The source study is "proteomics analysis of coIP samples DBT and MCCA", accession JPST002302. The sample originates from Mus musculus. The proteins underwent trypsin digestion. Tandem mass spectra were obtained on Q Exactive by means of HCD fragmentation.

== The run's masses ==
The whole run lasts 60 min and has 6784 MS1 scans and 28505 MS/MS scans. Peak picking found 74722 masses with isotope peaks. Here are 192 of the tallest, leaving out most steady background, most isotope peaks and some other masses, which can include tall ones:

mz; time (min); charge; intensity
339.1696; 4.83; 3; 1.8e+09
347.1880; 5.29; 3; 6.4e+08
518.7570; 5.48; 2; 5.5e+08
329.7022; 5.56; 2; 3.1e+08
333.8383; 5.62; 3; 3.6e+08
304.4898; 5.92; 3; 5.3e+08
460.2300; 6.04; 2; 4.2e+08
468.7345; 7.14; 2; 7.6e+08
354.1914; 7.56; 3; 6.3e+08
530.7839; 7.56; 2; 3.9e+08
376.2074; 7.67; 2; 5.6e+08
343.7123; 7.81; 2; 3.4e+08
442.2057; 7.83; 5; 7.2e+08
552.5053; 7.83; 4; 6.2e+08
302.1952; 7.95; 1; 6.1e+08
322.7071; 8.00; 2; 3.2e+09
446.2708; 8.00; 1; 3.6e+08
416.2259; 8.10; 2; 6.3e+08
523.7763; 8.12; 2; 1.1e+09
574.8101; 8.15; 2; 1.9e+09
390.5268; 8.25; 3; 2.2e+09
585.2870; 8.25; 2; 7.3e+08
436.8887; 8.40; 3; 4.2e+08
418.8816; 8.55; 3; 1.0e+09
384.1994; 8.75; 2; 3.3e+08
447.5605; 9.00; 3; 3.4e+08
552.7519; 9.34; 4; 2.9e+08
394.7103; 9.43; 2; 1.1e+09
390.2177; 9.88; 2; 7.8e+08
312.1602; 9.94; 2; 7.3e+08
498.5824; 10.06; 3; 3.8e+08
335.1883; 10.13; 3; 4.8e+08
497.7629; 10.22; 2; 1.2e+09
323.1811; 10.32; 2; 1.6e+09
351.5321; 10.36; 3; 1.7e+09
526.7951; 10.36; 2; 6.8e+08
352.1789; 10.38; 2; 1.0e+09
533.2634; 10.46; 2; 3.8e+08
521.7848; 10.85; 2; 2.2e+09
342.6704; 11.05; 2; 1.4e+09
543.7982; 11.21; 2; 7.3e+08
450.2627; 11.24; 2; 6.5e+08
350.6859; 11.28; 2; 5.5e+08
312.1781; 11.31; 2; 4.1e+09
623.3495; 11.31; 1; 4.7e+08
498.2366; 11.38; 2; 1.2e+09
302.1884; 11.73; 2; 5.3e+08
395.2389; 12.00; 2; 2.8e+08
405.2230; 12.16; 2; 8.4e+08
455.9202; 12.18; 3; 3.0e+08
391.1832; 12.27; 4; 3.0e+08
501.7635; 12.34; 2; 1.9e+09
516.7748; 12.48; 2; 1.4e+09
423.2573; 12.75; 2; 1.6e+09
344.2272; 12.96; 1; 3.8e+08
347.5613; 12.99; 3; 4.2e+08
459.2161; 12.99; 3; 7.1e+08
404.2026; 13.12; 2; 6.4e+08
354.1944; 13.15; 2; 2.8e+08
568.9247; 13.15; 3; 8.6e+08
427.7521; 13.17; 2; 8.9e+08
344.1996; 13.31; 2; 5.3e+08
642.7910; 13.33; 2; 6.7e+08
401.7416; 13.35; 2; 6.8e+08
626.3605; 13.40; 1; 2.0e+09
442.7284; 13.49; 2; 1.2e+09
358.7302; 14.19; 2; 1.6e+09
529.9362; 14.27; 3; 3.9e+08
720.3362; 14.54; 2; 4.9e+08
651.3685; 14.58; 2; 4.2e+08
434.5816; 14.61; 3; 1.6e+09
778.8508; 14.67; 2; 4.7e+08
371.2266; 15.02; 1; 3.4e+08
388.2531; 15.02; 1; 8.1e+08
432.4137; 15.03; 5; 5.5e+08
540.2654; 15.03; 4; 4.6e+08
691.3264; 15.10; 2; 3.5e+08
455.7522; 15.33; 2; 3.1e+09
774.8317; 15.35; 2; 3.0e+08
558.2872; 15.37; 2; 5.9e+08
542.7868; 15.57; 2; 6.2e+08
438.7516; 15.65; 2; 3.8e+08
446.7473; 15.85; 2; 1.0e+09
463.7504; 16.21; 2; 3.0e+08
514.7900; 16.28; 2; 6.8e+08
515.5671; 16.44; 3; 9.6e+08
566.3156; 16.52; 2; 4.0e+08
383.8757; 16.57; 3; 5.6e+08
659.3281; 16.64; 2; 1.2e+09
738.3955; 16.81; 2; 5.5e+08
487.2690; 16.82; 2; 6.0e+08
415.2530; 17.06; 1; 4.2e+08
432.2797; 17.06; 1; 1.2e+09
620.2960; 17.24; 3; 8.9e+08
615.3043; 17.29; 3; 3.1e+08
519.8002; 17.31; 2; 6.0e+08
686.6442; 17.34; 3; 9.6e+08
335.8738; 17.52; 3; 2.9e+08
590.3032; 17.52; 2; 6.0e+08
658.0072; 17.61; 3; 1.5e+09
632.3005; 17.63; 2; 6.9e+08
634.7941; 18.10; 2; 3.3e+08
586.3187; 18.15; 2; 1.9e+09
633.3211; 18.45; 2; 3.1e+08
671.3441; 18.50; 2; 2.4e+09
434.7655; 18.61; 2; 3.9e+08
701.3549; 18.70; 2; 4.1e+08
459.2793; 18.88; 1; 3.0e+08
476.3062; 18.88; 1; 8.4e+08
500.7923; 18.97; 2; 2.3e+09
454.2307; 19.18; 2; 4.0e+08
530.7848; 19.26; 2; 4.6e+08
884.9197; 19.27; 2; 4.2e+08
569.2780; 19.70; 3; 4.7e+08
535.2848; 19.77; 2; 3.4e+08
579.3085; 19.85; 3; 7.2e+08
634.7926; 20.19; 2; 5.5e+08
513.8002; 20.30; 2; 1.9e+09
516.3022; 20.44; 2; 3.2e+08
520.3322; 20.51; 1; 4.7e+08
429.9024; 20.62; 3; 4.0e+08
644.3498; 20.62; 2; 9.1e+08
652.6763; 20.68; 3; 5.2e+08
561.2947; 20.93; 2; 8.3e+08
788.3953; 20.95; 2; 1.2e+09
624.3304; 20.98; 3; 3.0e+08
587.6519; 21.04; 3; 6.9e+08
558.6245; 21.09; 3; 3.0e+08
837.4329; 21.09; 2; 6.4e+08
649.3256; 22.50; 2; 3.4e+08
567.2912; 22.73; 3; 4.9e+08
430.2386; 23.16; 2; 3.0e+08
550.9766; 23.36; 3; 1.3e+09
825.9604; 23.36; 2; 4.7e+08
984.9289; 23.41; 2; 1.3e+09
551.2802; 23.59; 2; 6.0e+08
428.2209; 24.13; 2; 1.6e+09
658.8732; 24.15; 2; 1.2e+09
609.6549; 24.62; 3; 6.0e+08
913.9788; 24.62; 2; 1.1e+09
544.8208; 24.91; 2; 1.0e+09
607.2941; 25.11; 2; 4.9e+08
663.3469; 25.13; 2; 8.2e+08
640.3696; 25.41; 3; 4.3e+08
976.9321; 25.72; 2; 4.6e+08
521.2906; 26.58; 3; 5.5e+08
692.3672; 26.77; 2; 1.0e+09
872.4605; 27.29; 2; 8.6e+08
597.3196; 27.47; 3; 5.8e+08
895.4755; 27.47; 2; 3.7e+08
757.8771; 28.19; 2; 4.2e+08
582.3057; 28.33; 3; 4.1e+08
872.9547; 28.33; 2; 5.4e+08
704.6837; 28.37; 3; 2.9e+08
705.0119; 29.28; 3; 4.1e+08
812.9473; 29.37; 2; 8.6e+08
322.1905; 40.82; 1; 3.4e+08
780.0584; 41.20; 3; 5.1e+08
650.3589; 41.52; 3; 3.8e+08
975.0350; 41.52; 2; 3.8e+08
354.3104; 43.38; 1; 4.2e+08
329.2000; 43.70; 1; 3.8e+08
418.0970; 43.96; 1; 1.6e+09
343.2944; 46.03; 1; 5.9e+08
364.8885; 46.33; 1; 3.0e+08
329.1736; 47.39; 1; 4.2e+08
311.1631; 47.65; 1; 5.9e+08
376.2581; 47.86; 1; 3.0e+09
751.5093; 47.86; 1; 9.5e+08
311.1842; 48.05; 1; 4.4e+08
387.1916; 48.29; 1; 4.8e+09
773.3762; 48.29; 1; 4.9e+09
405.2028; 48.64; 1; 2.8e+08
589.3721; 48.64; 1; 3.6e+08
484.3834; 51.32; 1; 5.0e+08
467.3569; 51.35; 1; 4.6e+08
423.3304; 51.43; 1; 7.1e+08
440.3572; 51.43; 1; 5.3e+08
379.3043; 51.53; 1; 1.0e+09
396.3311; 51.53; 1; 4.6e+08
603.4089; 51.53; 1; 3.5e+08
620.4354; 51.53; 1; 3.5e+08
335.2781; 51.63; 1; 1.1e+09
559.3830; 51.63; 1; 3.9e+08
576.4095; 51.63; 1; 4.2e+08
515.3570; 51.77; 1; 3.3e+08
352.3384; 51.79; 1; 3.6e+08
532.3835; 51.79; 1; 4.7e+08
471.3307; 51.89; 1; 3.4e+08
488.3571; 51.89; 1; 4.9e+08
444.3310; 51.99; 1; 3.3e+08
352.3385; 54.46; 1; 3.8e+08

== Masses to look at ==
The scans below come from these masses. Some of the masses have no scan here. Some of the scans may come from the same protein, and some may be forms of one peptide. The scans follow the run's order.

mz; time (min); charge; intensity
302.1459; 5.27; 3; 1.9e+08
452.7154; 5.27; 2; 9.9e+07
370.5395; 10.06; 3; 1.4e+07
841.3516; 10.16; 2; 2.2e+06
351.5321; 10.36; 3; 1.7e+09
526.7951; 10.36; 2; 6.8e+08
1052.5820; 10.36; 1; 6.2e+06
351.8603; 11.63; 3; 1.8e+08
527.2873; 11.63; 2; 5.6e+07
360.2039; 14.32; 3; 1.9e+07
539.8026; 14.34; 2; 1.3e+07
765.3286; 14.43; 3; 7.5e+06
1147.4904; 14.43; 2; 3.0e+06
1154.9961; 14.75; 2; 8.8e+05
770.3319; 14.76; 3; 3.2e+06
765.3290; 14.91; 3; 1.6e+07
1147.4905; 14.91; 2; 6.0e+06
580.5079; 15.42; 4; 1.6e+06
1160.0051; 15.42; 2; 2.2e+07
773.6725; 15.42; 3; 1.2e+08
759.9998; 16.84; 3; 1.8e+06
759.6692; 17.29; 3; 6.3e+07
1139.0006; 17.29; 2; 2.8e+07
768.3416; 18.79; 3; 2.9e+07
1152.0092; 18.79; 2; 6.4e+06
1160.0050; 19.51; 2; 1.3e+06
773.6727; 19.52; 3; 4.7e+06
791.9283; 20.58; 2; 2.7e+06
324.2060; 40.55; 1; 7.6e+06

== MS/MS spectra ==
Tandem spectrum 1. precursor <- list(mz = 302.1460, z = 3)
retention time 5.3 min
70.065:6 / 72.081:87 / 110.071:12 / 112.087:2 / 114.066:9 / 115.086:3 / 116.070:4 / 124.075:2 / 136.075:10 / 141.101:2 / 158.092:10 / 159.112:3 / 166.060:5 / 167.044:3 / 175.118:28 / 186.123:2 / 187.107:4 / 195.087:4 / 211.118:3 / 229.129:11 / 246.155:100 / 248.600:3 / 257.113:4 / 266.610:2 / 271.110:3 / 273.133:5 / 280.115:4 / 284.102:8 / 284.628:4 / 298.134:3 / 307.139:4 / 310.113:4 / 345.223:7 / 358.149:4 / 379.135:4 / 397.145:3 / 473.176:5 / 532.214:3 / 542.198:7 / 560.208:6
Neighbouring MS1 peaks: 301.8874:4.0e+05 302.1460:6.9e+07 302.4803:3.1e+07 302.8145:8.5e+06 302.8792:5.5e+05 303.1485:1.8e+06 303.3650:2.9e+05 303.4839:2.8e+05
Identified fragments:
| m/z | ion |
|---|---|
| 175.118 | y1 |
| 246.155 | y2 |
| 345.223 | y3 |
| 358.149 | b3 |
| 473.176 | b4 |
| 560.208 | b5 |
| 158.092 | y1-NH3 |
| 229.129 | y2-NH3 |
| 542.198 | b5-H2O |
| 273.133 | a2 |
| 532.214 | a5 |
| 159.112 | int. SV-CO |
| 187.107 | int. SV |
| 195.087 | int. HG |
| 310.113 | int. HGD |
| 397.145 | int. HGDS |
| 72.081 | Imm-V |
| 110.071 | Imm-H |
| 112.087 | Imm-R-NH3 |
| 136.075 | Imm-Y |
Ranking:
  YHGDSVAR (very high, 98%)

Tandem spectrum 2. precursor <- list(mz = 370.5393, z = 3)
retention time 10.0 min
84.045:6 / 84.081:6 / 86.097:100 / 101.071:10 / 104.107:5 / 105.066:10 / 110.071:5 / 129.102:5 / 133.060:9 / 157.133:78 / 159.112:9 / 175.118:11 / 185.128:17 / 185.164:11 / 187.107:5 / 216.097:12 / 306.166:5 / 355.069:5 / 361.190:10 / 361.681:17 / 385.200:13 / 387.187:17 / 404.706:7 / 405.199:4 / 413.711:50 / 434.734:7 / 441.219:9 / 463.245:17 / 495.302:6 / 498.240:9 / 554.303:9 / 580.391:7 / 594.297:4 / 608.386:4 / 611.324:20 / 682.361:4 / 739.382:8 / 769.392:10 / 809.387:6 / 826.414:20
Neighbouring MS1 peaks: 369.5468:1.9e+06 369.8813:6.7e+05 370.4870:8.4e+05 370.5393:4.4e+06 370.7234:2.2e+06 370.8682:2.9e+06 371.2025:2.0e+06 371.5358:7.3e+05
Identified fragments:
| m/z | ion |
|---|---|
| 175.118 | y1 |
| 498.240 | y3 |
| 611.324 | y4 |
| 306.166 | y4++ |
| 739.382 | y5 |
| 826.414 | y6 |
| 413.711 | y6++ |
| 463.245 | y7++ |
| 185.128 | b2 |
| 594.297 | y4-NH3 |
| 361.190 | y5-H2O++ |
| 361.681 | y5-NH3++ |
| 809.387 | y6-NH3 |
| 404.706 | y6-H2O++ |
| 405.199 | y6-NH3++ |
| 157.133 | a2 |
| 159.112 | int. VS-CO |
| 187.107 | int. VS |
| 216.097 | int. SQ |
| 84.045 | Imm-E-H2O |
| 86.097 | Imm-L/I |
| 101.071 | Imm-Q |
| 110.071 | Imm-H |
Ranking:
  ALVSQLH(+57.02)ER (low, 55%)
  ALVSQLHE(+57.02)R (very low, 20%)
Positional isomers that this scan does not fully resolve.

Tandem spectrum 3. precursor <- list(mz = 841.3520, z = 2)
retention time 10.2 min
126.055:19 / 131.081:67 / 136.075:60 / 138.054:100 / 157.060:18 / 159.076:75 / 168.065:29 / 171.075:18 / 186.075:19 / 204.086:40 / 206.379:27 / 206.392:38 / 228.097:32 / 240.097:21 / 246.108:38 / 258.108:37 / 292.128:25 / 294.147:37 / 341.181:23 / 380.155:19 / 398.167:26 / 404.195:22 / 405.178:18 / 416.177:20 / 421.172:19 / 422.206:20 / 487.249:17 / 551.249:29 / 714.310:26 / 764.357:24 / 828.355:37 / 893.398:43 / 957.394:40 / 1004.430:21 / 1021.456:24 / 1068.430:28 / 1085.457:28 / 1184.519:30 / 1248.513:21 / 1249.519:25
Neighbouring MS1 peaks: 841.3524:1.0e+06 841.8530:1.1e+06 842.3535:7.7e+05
Identified fragments:
| m/z | ion |
|---|---|
| 294.147 | y2 |
| 422.206 | y3 |
| 551.249 | y4 |
| 714.310 | y5 |
| 828.355 | y6 |
| 957.394 | y7 |
| 1085.457 | y8 |
| 1248.513 | y9 |
| 159.076 | b2 |
| 246.108 | b3 |
| 404.195 | y3-H2O |
| 405.178 | y3-NH3 |
| 487.249 | y4-CH4SO |
| 764.357 | y6-CH4SO |
| 893.398 | y7-CH4SO |
| 1021.456 | y8-CH4SO |
| 1068.430 | y8-NH3 |
| 1184.519 | y9-CH4SO |
| 228.097 | b3-H2O |
| 416.177 | b5-H2O |
| 131.081 | a2 |
| 240.097 | int. QE-H2O |
| 258.108 | int. QE |
| 292.128 | int. YQ |
| 421.172 | int. YQE |
| 136.075 | Imm-Y |
| 1249.519 | y9 iso1 |
Ranking:
  SASSTYQENYEQM(+15.99)K (very high, 99%)

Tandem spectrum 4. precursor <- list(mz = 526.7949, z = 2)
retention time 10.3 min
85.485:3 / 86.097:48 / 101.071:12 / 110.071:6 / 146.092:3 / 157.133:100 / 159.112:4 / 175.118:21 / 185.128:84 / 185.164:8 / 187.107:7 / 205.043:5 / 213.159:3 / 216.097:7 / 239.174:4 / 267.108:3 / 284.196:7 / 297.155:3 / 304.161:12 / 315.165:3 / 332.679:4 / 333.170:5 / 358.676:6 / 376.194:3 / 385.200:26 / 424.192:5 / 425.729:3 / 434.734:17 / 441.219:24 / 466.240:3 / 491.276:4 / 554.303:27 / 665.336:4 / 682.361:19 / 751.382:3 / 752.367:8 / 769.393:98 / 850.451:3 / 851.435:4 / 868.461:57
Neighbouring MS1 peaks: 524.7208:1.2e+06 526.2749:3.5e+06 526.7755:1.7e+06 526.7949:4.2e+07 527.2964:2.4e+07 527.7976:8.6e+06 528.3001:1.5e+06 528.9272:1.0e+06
Identified fragments:
| m/z | ion |
|---|---|
| 175.118 | y1 |
| 304.161 | y2 |
| 441.219 | y3 |
| 554.303 | y4 |
| 682.361 | y5 |
| 769.393 | y6 |
| 385.200 | y6++ |
| 868.461 | y7 |
| 434.734 | y7++ |
| 491.276 | y8++ |
| 185.128 | b2 |
| 284.196 | b3 |
| 424.192 | y3-NH3 |
| 665.336 | y5-NH3 |
| 332.679 | y5-H2O++ |
| 333.170 | y5-NH3++ |
| 751.382 | y6-H2O |
| 752.367 | y6-NH3 |
| 376.194 | y6-H2O++ |
| 850.451 | y7-H2O |
| 851.435 | y7-NH3 |
| 425.729 | y7-H2O++ |
| 157.133 | a2 |
| 159.112 | int. VS-CO |
| 185.164 | int. LV-CO |
| 187.107 | int. VS |
| 213.159 | int. LV |
| 216.097 | int. SQ |
| 267.108 | int. HE |
| 297.155 | int. VSQ-H2O |
| 315.165 | int. VSQ |
| 466.240 | int. SQLH |
| 86.097 | Imm-L/I |
| 101.071 | Imm-Q |
| 110.071 | Imm-H |
Ranking:
  ALVSQLHER (very high, 99%)

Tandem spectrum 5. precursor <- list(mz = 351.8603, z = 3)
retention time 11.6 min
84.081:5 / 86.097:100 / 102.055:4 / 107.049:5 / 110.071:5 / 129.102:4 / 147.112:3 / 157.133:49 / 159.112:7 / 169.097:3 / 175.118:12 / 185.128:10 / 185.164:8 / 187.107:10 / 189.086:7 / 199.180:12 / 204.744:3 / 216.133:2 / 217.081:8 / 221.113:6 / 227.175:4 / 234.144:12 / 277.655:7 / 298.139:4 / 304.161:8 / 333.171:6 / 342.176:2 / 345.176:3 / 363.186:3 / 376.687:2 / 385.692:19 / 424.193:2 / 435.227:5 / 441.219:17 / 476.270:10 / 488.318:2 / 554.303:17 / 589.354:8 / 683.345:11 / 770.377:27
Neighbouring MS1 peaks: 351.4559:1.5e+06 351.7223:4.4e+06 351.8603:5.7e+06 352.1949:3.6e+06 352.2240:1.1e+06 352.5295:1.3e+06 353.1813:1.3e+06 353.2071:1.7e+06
Compared with scan 4, the neutral mass is about 0.98 Da heavier. Recurring here: scan 4's b2, y1, y2, y3 and y4. Shifted by that mass, divided by the ion's charge: scan 4's y5 to 683.345, y6 to 770.377, y6++ to 385.692, y7++ to 435.227.
Identified fragments:
| m/z | ion |
|---|---|
| 175.118 | y1 |
| 304.161 | y2 |
| 441.219 | y3 |
| 221.113 | y3++ |
| 554.303 | y4 |
| 277.655 | y4++ |
| 683.345 | y5 |
| 342.176 | y5++ |
| 770.377 | y6 |
| 385.692 | y6++ |
| 435.227 | y7++ |
| 185.128 | b2 |
| 424.193 | y3-NH3 |
| 333.171 | y5-H2O++ |
| 376.687 | y6-H2O++ |
| 157.133 | a2 |
| 159.112 | int. VS-CO |
| 169.097 | int. VS-H2O |
| 187.107 | int. VS |
| 189.086 | int. SQ(+0.98)-CO |
| 217.081 | int. SQ(+0.98) |
| 86.097 | Imm-L/I |
| 102.055 | Imm-E |
| 110.071 | Imm-H |
Ranking:
  ALVSQ(+0.98)LHER (very high, 99%)

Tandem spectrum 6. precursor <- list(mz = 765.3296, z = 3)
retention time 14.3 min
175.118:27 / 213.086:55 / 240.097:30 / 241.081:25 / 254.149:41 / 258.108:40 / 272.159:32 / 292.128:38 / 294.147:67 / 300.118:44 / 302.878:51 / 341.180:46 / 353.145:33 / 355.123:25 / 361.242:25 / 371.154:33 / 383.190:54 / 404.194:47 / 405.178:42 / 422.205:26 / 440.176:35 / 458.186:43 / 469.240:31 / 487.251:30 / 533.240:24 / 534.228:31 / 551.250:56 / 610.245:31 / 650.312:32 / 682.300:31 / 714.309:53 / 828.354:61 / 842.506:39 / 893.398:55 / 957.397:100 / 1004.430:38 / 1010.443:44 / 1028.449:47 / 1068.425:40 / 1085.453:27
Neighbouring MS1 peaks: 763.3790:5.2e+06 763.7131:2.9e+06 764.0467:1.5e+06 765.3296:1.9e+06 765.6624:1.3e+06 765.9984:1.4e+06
Against scan 3, the neutral mass is about 612.28 Da heavier. The peaks in common include scan 3's y2, y3, y4, y5, y6, y7 and y8.
Identified fragments:
| m/z | ion |
|---|---|
| 294.147 | y2 |
| 422.205 | y3 |
| 551.250 | y4 |
| 714.309 | y5 |
| 828.354 | y6 |
| 957.397 | y7 |
| 1085.453 | y8 |
| 272.159 | b3 |
| 404.194 | y3-H2O |
| 405.178 | y3-NH3 |
| 487.251 | y4-CH4SO |
| 533.240 | y4-H2O |
| 650.312 | y5-CH4SO |
| 893.398 | y7-CH4SO |
| 1068.425 | y8-NH3 |
| 254.149 | b3-H2O |
| 383.190 | b4-H2O |
| 682.300 | b7-H2O |
| 1028.449 | b11-H2O |
| 213.086 | int. PD |
| 240.097 | int. QE-H2O |
| 258.108 | int. QE |
| 292.128 | int. YQ |
| 300.118 | int. PDS |
| 371.154 | int. PDSA |
| 458.186 | int. PDSAS |
Ranking:
  LGTQ(+0.98)PDSASSTYQENYEQM(+15.99)K (high, 85%)

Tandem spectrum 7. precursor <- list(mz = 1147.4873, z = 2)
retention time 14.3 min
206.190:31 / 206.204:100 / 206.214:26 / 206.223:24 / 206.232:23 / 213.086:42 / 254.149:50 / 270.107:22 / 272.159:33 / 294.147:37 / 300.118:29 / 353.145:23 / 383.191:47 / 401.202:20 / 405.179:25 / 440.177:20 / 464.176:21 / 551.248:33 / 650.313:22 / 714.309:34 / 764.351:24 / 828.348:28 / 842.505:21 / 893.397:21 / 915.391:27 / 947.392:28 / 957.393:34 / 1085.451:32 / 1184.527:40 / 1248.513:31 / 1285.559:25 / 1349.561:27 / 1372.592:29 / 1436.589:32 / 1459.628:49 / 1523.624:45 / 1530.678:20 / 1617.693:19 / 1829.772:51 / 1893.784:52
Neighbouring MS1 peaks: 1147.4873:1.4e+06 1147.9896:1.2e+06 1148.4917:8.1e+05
Same neutral mass as scan 6, in a different charge state and at about the same time. The peaks in common include that scan's b3, y2, y4, y5, y6, y7 and y8.
Identified fragments:
| m/z | ion |
|---|---|
| 294.147 | y2 |
| 551.248 | y4 |
| 714.309 | y5 |
| 828.348 | y6 |
| 957.393 | y7 |
| 1085.451 | y8 |
| 1248.513 | y9 |
| 1349.561 | y10 |
| 1436.589 | y11 |
| 1523.624 | y12 |
| 1893.784 | y16 |
| 947.392 | y16++ |
| 272.159 | b3 |
| 401.202 | b4 |
| 405.179 | y3-NH3 |
| 650.313 | y5-CH4SO |
| 764.351 | y6-CH4SO |
| 893.397 | y7-CH4SO |
| 1285.559 | y10-CH4SO |
| 1372.592 | y11-CH4SO |
| 1459.628 | y12-CH4SO |
| 1617.693 | y14-CH4SO |
| 1829.772 | y16-CH4SO |
| 915.391 | y16-CH4SO++ |
| 254.149 | b3-H2O |
| 383.191 | b4-H2O |
| 213.086 | int. PD |
| 300.118 | int. PDS |
Ranking:
  LGTQ(+0.98)PDSASSTYQENYEQM(+15.99)K (very high, 99%)

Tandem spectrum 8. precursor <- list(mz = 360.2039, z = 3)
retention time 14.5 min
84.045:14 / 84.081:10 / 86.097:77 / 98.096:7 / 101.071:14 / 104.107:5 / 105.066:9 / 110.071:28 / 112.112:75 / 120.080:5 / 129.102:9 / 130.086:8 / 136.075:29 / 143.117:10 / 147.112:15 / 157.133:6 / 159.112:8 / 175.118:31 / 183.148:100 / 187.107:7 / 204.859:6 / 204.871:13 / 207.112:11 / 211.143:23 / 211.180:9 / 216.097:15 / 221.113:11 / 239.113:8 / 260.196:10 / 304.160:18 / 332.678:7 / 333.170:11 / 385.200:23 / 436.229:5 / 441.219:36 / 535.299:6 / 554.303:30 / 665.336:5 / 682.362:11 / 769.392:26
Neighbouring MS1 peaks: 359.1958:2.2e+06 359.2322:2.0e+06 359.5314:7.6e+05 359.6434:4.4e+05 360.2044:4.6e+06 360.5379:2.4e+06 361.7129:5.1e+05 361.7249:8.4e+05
Compared with scan 4, this peptide measures about 26.01 Da heavier. The peaks in common include that scan's y1, y2, y3, y4, y5, y6 and y6++. Moved by the same mass: that scan's b2 to 211.143.
Identified fragments:
| m/z | ion |
|---|---|
| 175.118 | y1 |
| 304.160 | y2 |
| 441.219 | y3 |
| 221.113 | y3++ |
| 554.303 | y4 |
| 682.362 | y5 |
| 769.392 | y6 |
| 385.200 | y6++ |
| 211.143 | b2 |
| 665.336 | y5-NH3 |
| 332.678 | y5-H2O++ |
| 333.170 | y5-NH3++ |
| 183.148 | a2 |
| 159.112 | int. VS-CO |
| 187.107 | int. VS |
| 216.097 | int. SQ |
| 84.045 | Imm-E-H2O |
| 86.097 | Imm-L/I |
| 101.071 | Imm-Q |
| 110.071 | Imm-H |
Ranking:
  (+26.02)-ALVSQLHER (high, 85%)

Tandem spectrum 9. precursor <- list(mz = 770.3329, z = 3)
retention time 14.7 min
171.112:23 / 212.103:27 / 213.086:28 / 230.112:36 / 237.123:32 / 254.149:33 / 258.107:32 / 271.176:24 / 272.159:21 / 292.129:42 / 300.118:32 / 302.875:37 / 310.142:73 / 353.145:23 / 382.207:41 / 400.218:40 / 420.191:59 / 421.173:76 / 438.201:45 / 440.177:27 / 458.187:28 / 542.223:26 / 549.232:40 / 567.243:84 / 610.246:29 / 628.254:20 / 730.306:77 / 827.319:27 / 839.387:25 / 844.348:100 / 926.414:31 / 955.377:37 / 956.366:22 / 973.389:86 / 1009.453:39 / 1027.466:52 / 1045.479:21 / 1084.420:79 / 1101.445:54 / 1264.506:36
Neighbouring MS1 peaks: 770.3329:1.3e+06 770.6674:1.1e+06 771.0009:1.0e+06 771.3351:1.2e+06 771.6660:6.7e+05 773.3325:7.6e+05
Identified fragments:
| m/z | ion |
|---|---|
| 310.142 | y2 |
| 438.201 | y3 |
| 567.243 | y4 |
| 730.306 | y5 |
| 844.348 | y6 |
| 973.389 | y7 |
| 1101.445 | y8 |
| 1264.506 | y9 |
| 955.377 | y16++ |
| 171.112 | b2 |
| 272.159 | b3 |
| 400.218 | b4 |
| 1045.479 | b11 |
| 292.129 | y2-H2O |
| 420.191 | y3-H2O |
| 421.173 | y3-NH3 |
| 549.232 | y4-H2O |
| 827.319 | y6-NH3 |
| 956.366 | y7-NH3 |
| 1084.420 | y8-NH3 |
| 542.223 | y8-H2O++ |
| 254.149 | b3-H2O |
| 382.207 | b4-H2O |
| 839.387 | b9-H2O |
| 926.414 | b10-H2O |
| 1027.466 | b11-H2O |
| 212.103 | int. TQ-H2O |
| 213.086 | int. PD |
| 230.112 | int. TQ |
| 258.107 | int. QE |
| 300.118 | int. PDS |
| 458.187 | int. PDSAS |
Ranking:
  LGTQPDSASSTYQENYEQM(+31.99)K (high, 90%)

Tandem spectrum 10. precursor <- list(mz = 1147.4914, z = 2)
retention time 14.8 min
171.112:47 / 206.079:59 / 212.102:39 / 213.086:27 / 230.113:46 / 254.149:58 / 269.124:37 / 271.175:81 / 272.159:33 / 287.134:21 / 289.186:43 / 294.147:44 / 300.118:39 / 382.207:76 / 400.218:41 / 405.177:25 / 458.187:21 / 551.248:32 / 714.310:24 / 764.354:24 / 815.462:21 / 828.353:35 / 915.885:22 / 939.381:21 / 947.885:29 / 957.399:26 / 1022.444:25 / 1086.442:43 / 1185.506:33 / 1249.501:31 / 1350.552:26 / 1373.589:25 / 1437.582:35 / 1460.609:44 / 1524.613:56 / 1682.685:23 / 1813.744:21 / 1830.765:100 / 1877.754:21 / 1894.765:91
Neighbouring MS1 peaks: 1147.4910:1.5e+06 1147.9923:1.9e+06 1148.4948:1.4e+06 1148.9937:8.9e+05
Same neutral mass as scan 6, in a different charge state. A modification may sit on another residue here, which would move the fragments between the two sites. Recurring here: that scan's b3, y2, y4, y5, y6 and y7.
Identified fragments:
| m/z | ion |
|---|---|
| 294.147 | y2 |
| 551.248 | y4 |
| 714.310 | y5 |
| 828.353 | y6 |
| 957.399 | y7 |
| 1086.442 | y8 |
| 1249.501 | y9 |
| 1350.552 | y10 |
| 1437.582 | y11 |
| 1524.613 | y12 |
| 1682.685 | y14 |
| 1894.765 | y16 |
| 947.885 | y16++ |
| 171.112 | b2 |
| 272.159 | b3 |
| 400.218 | b4 |
| 405.177 | y3-NH3 |
| 764.354 | y6-CH4SO |
| 939.381 | y7-H2O |
| 1022.444 | y8-CH4SO |
| 1185.506 | y9-CH4SO |
| 1373.589 | y11-CH4SO |
| 1460.609 | y12-CH4SO |
| 1830.765 | y16-CH4SO |
| 1877.754 | y16-NH3 |
| 915.885 | y16-CH4SO++ |
| 254.149 | b3-H2O |
| 382.207 | b4-H2O |
| 212.102 | int. TQ-H2O |
| 213.086 | int. PD |
| 230.113 | int. TQ |
| 269.124 | int. GTQ-H2O |
| 287.134 | int. GTQ |
| 300.118 | int. PDS |
| 458.187 | int. PDSAS |
Ranking:
  LGTQPDSASSTYQ(+0.98)ENYEQM(+15.99)K (very high, 99%)

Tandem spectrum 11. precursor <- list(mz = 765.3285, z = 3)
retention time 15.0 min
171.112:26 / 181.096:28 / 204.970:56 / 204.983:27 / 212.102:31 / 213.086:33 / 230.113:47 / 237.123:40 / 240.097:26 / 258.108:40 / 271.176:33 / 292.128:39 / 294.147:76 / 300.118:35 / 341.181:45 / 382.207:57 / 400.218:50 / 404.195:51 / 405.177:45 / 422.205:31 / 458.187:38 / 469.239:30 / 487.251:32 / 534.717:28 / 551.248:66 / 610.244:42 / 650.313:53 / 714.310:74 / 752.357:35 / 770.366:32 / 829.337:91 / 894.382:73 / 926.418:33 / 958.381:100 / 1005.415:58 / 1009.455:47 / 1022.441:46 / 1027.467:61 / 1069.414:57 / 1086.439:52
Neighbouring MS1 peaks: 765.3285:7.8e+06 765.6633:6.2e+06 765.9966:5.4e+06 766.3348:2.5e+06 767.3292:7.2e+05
Same precursor as scan 6. A modification may sit on another residue here, which would move the fragments between the two sites. The peaks in common include that scan's y2, y3, y4 and y5.
Identified fragments:
| m/z | ion |
|---|---|
| 294.147 | y2 |
| 422.205 | y3 |
| 551.248 | y4 |
| 714.310 | y5 |
| 829.337 | y6 |
| 958.381 | y7 |
| 1086.439 | y8 |
| 171.112 | b2 |
| 400.218 | b4 |
| 770.366 | b8 |
| 404.195 | y3-H2O |
| 405.177 | y3-NH3 |
| 487.251 | y4-CH4SO |
| 650.313 | y5-CH4SO |
| 894.382 | y7-CH4SO |
| 1022.441 | y8-CH4SO |
| 1069.414 | y8-NH3 |
| 534.717 | y8-H2O++ |
| 382.207 | b4-H2O |
| 752.357 | b8-H2O |
| 926.418 | b10-H2O |
| 1027.467 | b11-H2O |
| 212.102 | int. TQ-H2O |
| 213.086 | int. PD |
| 230.113 | int. TQ |
| 240.097 | int. QE-H2O |
| 258.108 | int. QE |
| 292.128 | int. YQ |
| 300.118 | int. PDS |
| 458.187 | int. PDSAS |
Ranking:
  LGTQPDSASSTYQEN(+0.98)YEQM(+15.99)K (very high, 99%)

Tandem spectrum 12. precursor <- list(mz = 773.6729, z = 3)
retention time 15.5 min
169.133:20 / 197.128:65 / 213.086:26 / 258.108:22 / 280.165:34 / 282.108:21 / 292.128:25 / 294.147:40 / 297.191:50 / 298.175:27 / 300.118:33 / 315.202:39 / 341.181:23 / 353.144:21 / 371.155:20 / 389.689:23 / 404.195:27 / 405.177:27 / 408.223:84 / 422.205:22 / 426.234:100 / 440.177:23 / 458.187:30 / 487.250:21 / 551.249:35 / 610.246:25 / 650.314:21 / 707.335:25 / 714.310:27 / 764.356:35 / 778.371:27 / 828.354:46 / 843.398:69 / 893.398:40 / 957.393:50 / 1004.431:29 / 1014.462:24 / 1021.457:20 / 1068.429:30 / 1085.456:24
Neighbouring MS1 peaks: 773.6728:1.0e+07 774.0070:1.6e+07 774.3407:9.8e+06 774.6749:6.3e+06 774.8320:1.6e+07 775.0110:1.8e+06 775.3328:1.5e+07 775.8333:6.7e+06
Compared with scan 10, this peptide measures about 25.03 Da heavier. Shared peaks include scan 10's y2, y4, y5, y6 and y7.
Identified fragments:
| m/z | ion |
|---|---|
| 294.147 | y2 |
| 422.205 | y3 |
| 551.249 | y4 |
| 714.310 | y5 |
| 828.354 | y6 |
| 957.393 | y7 |
| 1085.456 | y8 |
| 197.128 | b2 |
| 298.175 | b3 |
| 426.234 | b4 |
| 404.195 | y3-H2O |
| 405.177 | y3-NH3 |
| 487.250 | y4-CH4SO |
| 650.314 | y5-CH4SO |
| 764.356 | y6-CH4SO |
| 893.398 | y7-CH4SO |
| 1021.457 | y8-CH4SO |
| 1068.429 | y8-NH3 |
| 280.165 | b3-H2O |
| 408.223 | b4-H2O |
| 707.335 | b7-H2O |
| 778.371 | b8-H2O |
| 169.133 | a2 |
| 213.086 | int. PD |
| 258.108 | int. QE |
| 282.108 | int. PDS-H2O |
| 292.128 | int. YQ |
| 300.118 | int. PDS |
| 371.155 | int. PDSA |
| 458.187 | int. PDSAS |
Ranking:
  (+26.02)-LGTQPDSASSTYQENYEQM(+15.99)K (high, 90%)

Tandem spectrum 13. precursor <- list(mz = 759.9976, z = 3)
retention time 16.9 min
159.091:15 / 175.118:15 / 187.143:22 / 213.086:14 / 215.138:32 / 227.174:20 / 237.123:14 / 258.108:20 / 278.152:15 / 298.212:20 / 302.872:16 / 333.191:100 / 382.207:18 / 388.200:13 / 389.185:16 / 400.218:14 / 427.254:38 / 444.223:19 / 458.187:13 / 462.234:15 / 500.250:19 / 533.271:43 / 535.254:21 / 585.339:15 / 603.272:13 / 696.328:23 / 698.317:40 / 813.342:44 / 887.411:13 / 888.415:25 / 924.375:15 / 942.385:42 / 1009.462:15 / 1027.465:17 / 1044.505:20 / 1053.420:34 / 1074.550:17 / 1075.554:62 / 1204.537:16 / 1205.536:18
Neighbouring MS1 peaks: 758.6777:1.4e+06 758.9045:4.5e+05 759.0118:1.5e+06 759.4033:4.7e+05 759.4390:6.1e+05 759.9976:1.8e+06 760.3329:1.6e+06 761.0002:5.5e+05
Against scan 7, this peptide measures about 15.99 Da lighter. Moved by the same mass: that scan's y2 to 278.152, y4 to 535.254, y5 to 698.317.
Identified fragments:
| m/z | ion |
|---|---|
| 278.152 | y2 |
| 535.254 | y4 |
| 698.317 | y5 |
| 813.342 | y6 |
| 942.385 | y7 |
| 400.218 | b4 |
| 388.200 | y3-H2O |
| 389.185 | y3-NH3 |
| 924.375 | y7-H2O |
| 1053.420 | y8-NH3 |
| 382.207 | b4-H2O |
| 1027.465 | b11-H2O |
| 458.187 | int. PDSAS |
Ranking:
  LGTQPDSASSTYQEN(+0.98)YEQMK (high, 90%)

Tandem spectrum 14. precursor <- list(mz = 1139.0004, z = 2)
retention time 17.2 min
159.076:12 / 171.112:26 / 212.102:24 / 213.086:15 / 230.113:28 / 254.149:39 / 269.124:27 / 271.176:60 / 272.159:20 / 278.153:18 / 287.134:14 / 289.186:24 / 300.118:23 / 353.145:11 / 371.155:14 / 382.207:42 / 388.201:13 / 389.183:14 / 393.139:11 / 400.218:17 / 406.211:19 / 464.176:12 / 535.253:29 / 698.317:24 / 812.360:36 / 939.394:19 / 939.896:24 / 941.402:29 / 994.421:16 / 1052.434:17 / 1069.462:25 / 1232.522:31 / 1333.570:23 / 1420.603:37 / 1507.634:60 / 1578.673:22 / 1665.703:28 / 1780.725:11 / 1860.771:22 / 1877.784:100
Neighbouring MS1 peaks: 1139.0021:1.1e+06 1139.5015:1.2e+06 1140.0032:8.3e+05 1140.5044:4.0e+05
Relative to scan 13, the neutral mass is about 0.98 Da lighter. Recurring here: that scan's b4, y2, y4 and y5. Moved by the same mass: scan 13's y6 to 812.360, y7 to 941.402.
Identified fragments:
| m/z | ion |
|---|---|
| 278.153 | y2 |
| 406.211 | y3 |
| 535.253 | y4 |
| 698.317 | y5 |
| 812.360 | y6 |
| 941.402 | y7 |
| 1069.462 | y8 |
| 1232.522 | y9 |
| 1333.570 | y10 |
| 1420.603 | y11 |
| 1507.634 | y12 |
| 1578.673 | y13 |
| 1665.703 | y14 |
| 1780.725 | y15 |
| 1877.784 | y16 |
| 939.394 | y16++ |
| 171.112 | b2 |
| 272.159 | b3 |
| 400.218 | b4 |
| 388.201 | y3-H2O |
| 389.183 | y3-NH3 |
| 1052.434 | y8-NH3 |
| 1860.771 | y16-NH3 |
| 994.421 | y17-H2O++ |
| 254.149 | b3-H2O |
| 382.207 | b4-H2O |
| 159.076 | int. GT |
| 212.102 | int. TQ-H2O |
| 213.086 | int. PD |
| 230.113 | int. TQ |
| 269.124 | int. GTQ-H2O |
| 287.134 | int. GTQ |
| 300.118 | int. PDS |
| 371.155 | int. PDSA |
| 939.896 | y16++ iso1 |
Ranking:
  LGTQPDSASSTYQENYEQMK (very high, 99%)

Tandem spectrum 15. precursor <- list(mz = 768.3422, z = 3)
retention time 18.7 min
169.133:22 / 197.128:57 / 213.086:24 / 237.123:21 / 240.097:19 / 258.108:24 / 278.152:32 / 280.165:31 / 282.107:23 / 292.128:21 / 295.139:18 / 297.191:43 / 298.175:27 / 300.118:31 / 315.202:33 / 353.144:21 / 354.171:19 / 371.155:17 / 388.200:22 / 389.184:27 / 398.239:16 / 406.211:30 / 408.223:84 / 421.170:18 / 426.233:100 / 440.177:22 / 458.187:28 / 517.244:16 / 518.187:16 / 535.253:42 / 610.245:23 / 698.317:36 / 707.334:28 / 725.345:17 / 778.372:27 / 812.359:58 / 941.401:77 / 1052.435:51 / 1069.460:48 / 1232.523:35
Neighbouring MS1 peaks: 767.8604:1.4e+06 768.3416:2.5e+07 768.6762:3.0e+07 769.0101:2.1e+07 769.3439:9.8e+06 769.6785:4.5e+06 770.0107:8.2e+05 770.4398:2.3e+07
Against scan 12, the neutral mass is about 15.99 Da lighter. Shared peaks include that scan's b2, b3 and b4. Shifted by that mass: that scan's y2 to 278.152, y3 to 406.211, y4 to 535.253, y5 to 698.317, y6 to 812.359.
Identified fragments:
| m/z | ion |
|---|---|
| 278.152 | y2 |
| 406.211 | y3 |
| 535.253 | y4 |
| 698.317 | y5 |
| 812.359 | y6 |
| 941.401 | y7 |
| 1069.460 | y8 |
| 1232.523 | y9 |
| 197.128 | b2 |
| 298.175 | b3 |
| 426.233 | b4 |
| 725.345 | b7 |
| 388.200 | y3-H2O |
| 389.184 | y3-NH3 |
| 517.244 | y4-H2O |
| 1052.435 | y8-NH3 |
| 280.165 | b3-H2O |
| 408.223 | b4-H2O |
| 707.334 | b7-H2O |
| 778.372 | b8-H2O |
| 169.133 | a2 |
| 398.239 | a4 |
| 213.086 | int. PD |
| 240.097 | int. QE-H2O |
| 258.108 | int. QE |
| 282.107 | int. PDS-H2O |
| 292.128 | int. YQ |
| 300.118 | int. PDS |
| 371.155 | int. PDSA |
| 421.170 | int. YQE |
| 458.187 | int. PDSAS |
Ranking:
  (+26.02)-LGTQPDSASSTYQENYEQMK (high, 90%)

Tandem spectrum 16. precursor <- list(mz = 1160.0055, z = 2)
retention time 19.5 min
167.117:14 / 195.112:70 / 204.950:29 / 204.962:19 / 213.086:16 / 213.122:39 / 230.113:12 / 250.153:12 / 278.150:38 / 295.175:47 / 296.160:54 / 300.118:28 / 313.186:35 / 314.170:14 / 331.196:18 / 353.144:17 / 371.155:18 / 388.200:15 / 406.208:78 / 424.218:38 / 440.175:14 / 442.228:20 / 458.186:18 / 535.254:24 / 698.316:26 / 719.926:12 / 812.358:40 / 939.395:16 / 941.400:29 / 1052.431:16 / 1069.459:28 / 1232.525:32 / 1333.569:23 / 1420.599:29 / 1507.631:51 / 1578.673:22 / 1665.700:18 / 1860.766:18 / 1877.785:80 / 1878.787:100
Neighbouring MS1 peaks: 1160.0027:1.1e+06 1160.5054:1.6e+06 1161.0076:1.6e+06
Compared with scan 14, this peptide measures about 42.01 Da heavier. Shared peaks include that scan's y8, y9, y10, y11, y13, y14, y16 and y16++. Moved by the same mass: that scan's b2 to 213.122, b3 to 314.170, b4 to 442.228.
Identified fragments:
| m/z | ion |
|---|---|
| 278.150 | y2 |
| 406.208 | y3 |
| 535.254 | y4 |
| 698.316 | y5 |
| 812.358 | y6 |
| 941.400 | y7 |
| 1069.459 | y8 |
| 1232.525 | y9 |
| 1333.569 | y10 |
| 1420.599 | y11 |
| 1578.673 | y13 |
| 1665.700 | y14 |
| 1877.785 | y16 |
| 939.395 | y16++ |
| 213.122 | b2 |
| 314.170 | b3 |
| 442.228 | b4 |
| 388.200 | y3-H2O |
| 1052.431 | y8-NH3 |
| 1860.766 | y16-NH3 |
| 195.112 | b2-H2O |
| 296.160 | b3-H2O |
| 424.218 | b4-H2O |
| 213.086 | int. PD |
| 230.113 | int. TQ |
| 300.118 | int. PDS |
| 371.155 | int. PDSA |
| 458.186 | int. PDSAS |
| 1878.787 | y16 iso1 |
Ranking:
  (+42.01)-LGTQPDSASSTYQENYEQMK (high, 85%)

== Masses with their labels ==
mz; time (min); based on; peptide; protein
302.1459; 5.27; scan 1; YHGDSVAR; Mccc2
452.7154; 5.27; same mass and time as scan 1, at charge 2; YHGDSVAR; Mccc2
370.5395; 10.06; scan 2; ALVSQLH(+57.02)ER (uncertain); Mccc2, if the peptide is right
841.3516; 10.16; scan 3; SASSTYQENYEQM(+15.99)K; Mccc2
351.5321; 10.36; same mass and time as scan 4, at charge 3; ALVSQLHER; Mccc2
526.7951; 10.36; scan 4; ALVSQLHER; Mccc2
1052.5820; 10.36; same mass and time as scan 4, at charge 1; ALVSQLHER; Mccc2
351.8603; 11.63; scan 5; ALVSQ(+0.98)LHER; Mccc2
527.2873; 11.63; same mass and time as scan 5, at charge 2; ALVSQ(+0.98)LHER; Mccc2
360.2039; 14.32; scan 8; (+26.02)-ALVSQLHER; Mccc2
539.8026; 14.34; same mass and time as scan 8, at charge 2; (+26.02)-ALVSQLHER; Mccc2
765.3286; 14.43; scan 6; LGTQ(+0.98)PDSASSTYQENYEQM(+15.99)K; Mccc2
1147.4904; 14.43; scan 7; LGTQ(+0.98)PDSASSTYQENYEQM(+15.99)K; Mccc2
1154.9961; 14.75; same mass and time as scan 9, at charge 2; LGTQPDSASSTYQENYEQM(+31.99)K; Mccc2
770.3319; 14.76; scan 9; LGTQPDSASSTYQENYEQM(+31.99)K; Mccc2
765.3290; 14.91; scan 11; LGTQPDSASSTYQEN(+0.98)YEQM(+15.99)K; Mccc2
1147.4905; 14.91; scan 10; LGTQPDSASSTYQ(+0.98)ENYEQM(+15.99)K; Mccc2
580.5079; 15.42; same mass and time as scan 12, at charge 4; (+26.02)-LGTQPDSASSTYQENYEQM(+15.99)K; Mccc2
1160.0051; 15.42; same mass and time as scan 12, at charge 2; (+26.02)-LGTQPDSASSTYQENYEQM(+15.99)K; Mccc2
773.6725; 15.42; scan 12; (+26.02)-LGTQPDSASSTYQENYEQM(+15.99)K; Mccc2
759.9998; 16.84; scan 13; LGTQPDSASSTYQEN(+0.98)YEQMK; Mccc2
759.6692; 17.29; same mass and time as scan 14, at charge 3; LGTQPDSASSTYQENYEQMK; Mccc2
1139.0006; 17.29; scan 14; LGTQPDSASSTYQENYEQMK; Mccc2
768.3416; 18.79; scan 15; (+26.02)-LGTQPDSASSTYQENYEQMK; Mccc2
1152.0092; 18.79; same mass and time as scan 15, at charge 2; (+26.02)-LGTQPDSASSTYQENYEQMK; Mccc2
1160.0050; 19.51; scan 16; (+42.01)-LGTQPDSASSTYQENYEQMK; Mccc2
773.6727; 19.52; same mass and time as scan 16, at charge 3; (+42.01)-LGTQPDSASSTYQENYEQMK; Mccc2
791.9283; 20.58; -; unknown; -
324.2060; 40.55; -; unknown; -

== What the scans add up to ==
- Scans 1, 3, 4, 5, 6, 7, 8, 9, 10, 11, 12, 13, 14, 15 and 16: 4 peptides of Methylcrotonoyl-CoA carboxylase beta chain, mitochondrial (Mccc2, Q3ULD5). These scans cover residues 23-59 of its 563 residues. Scan 2 may belong here too.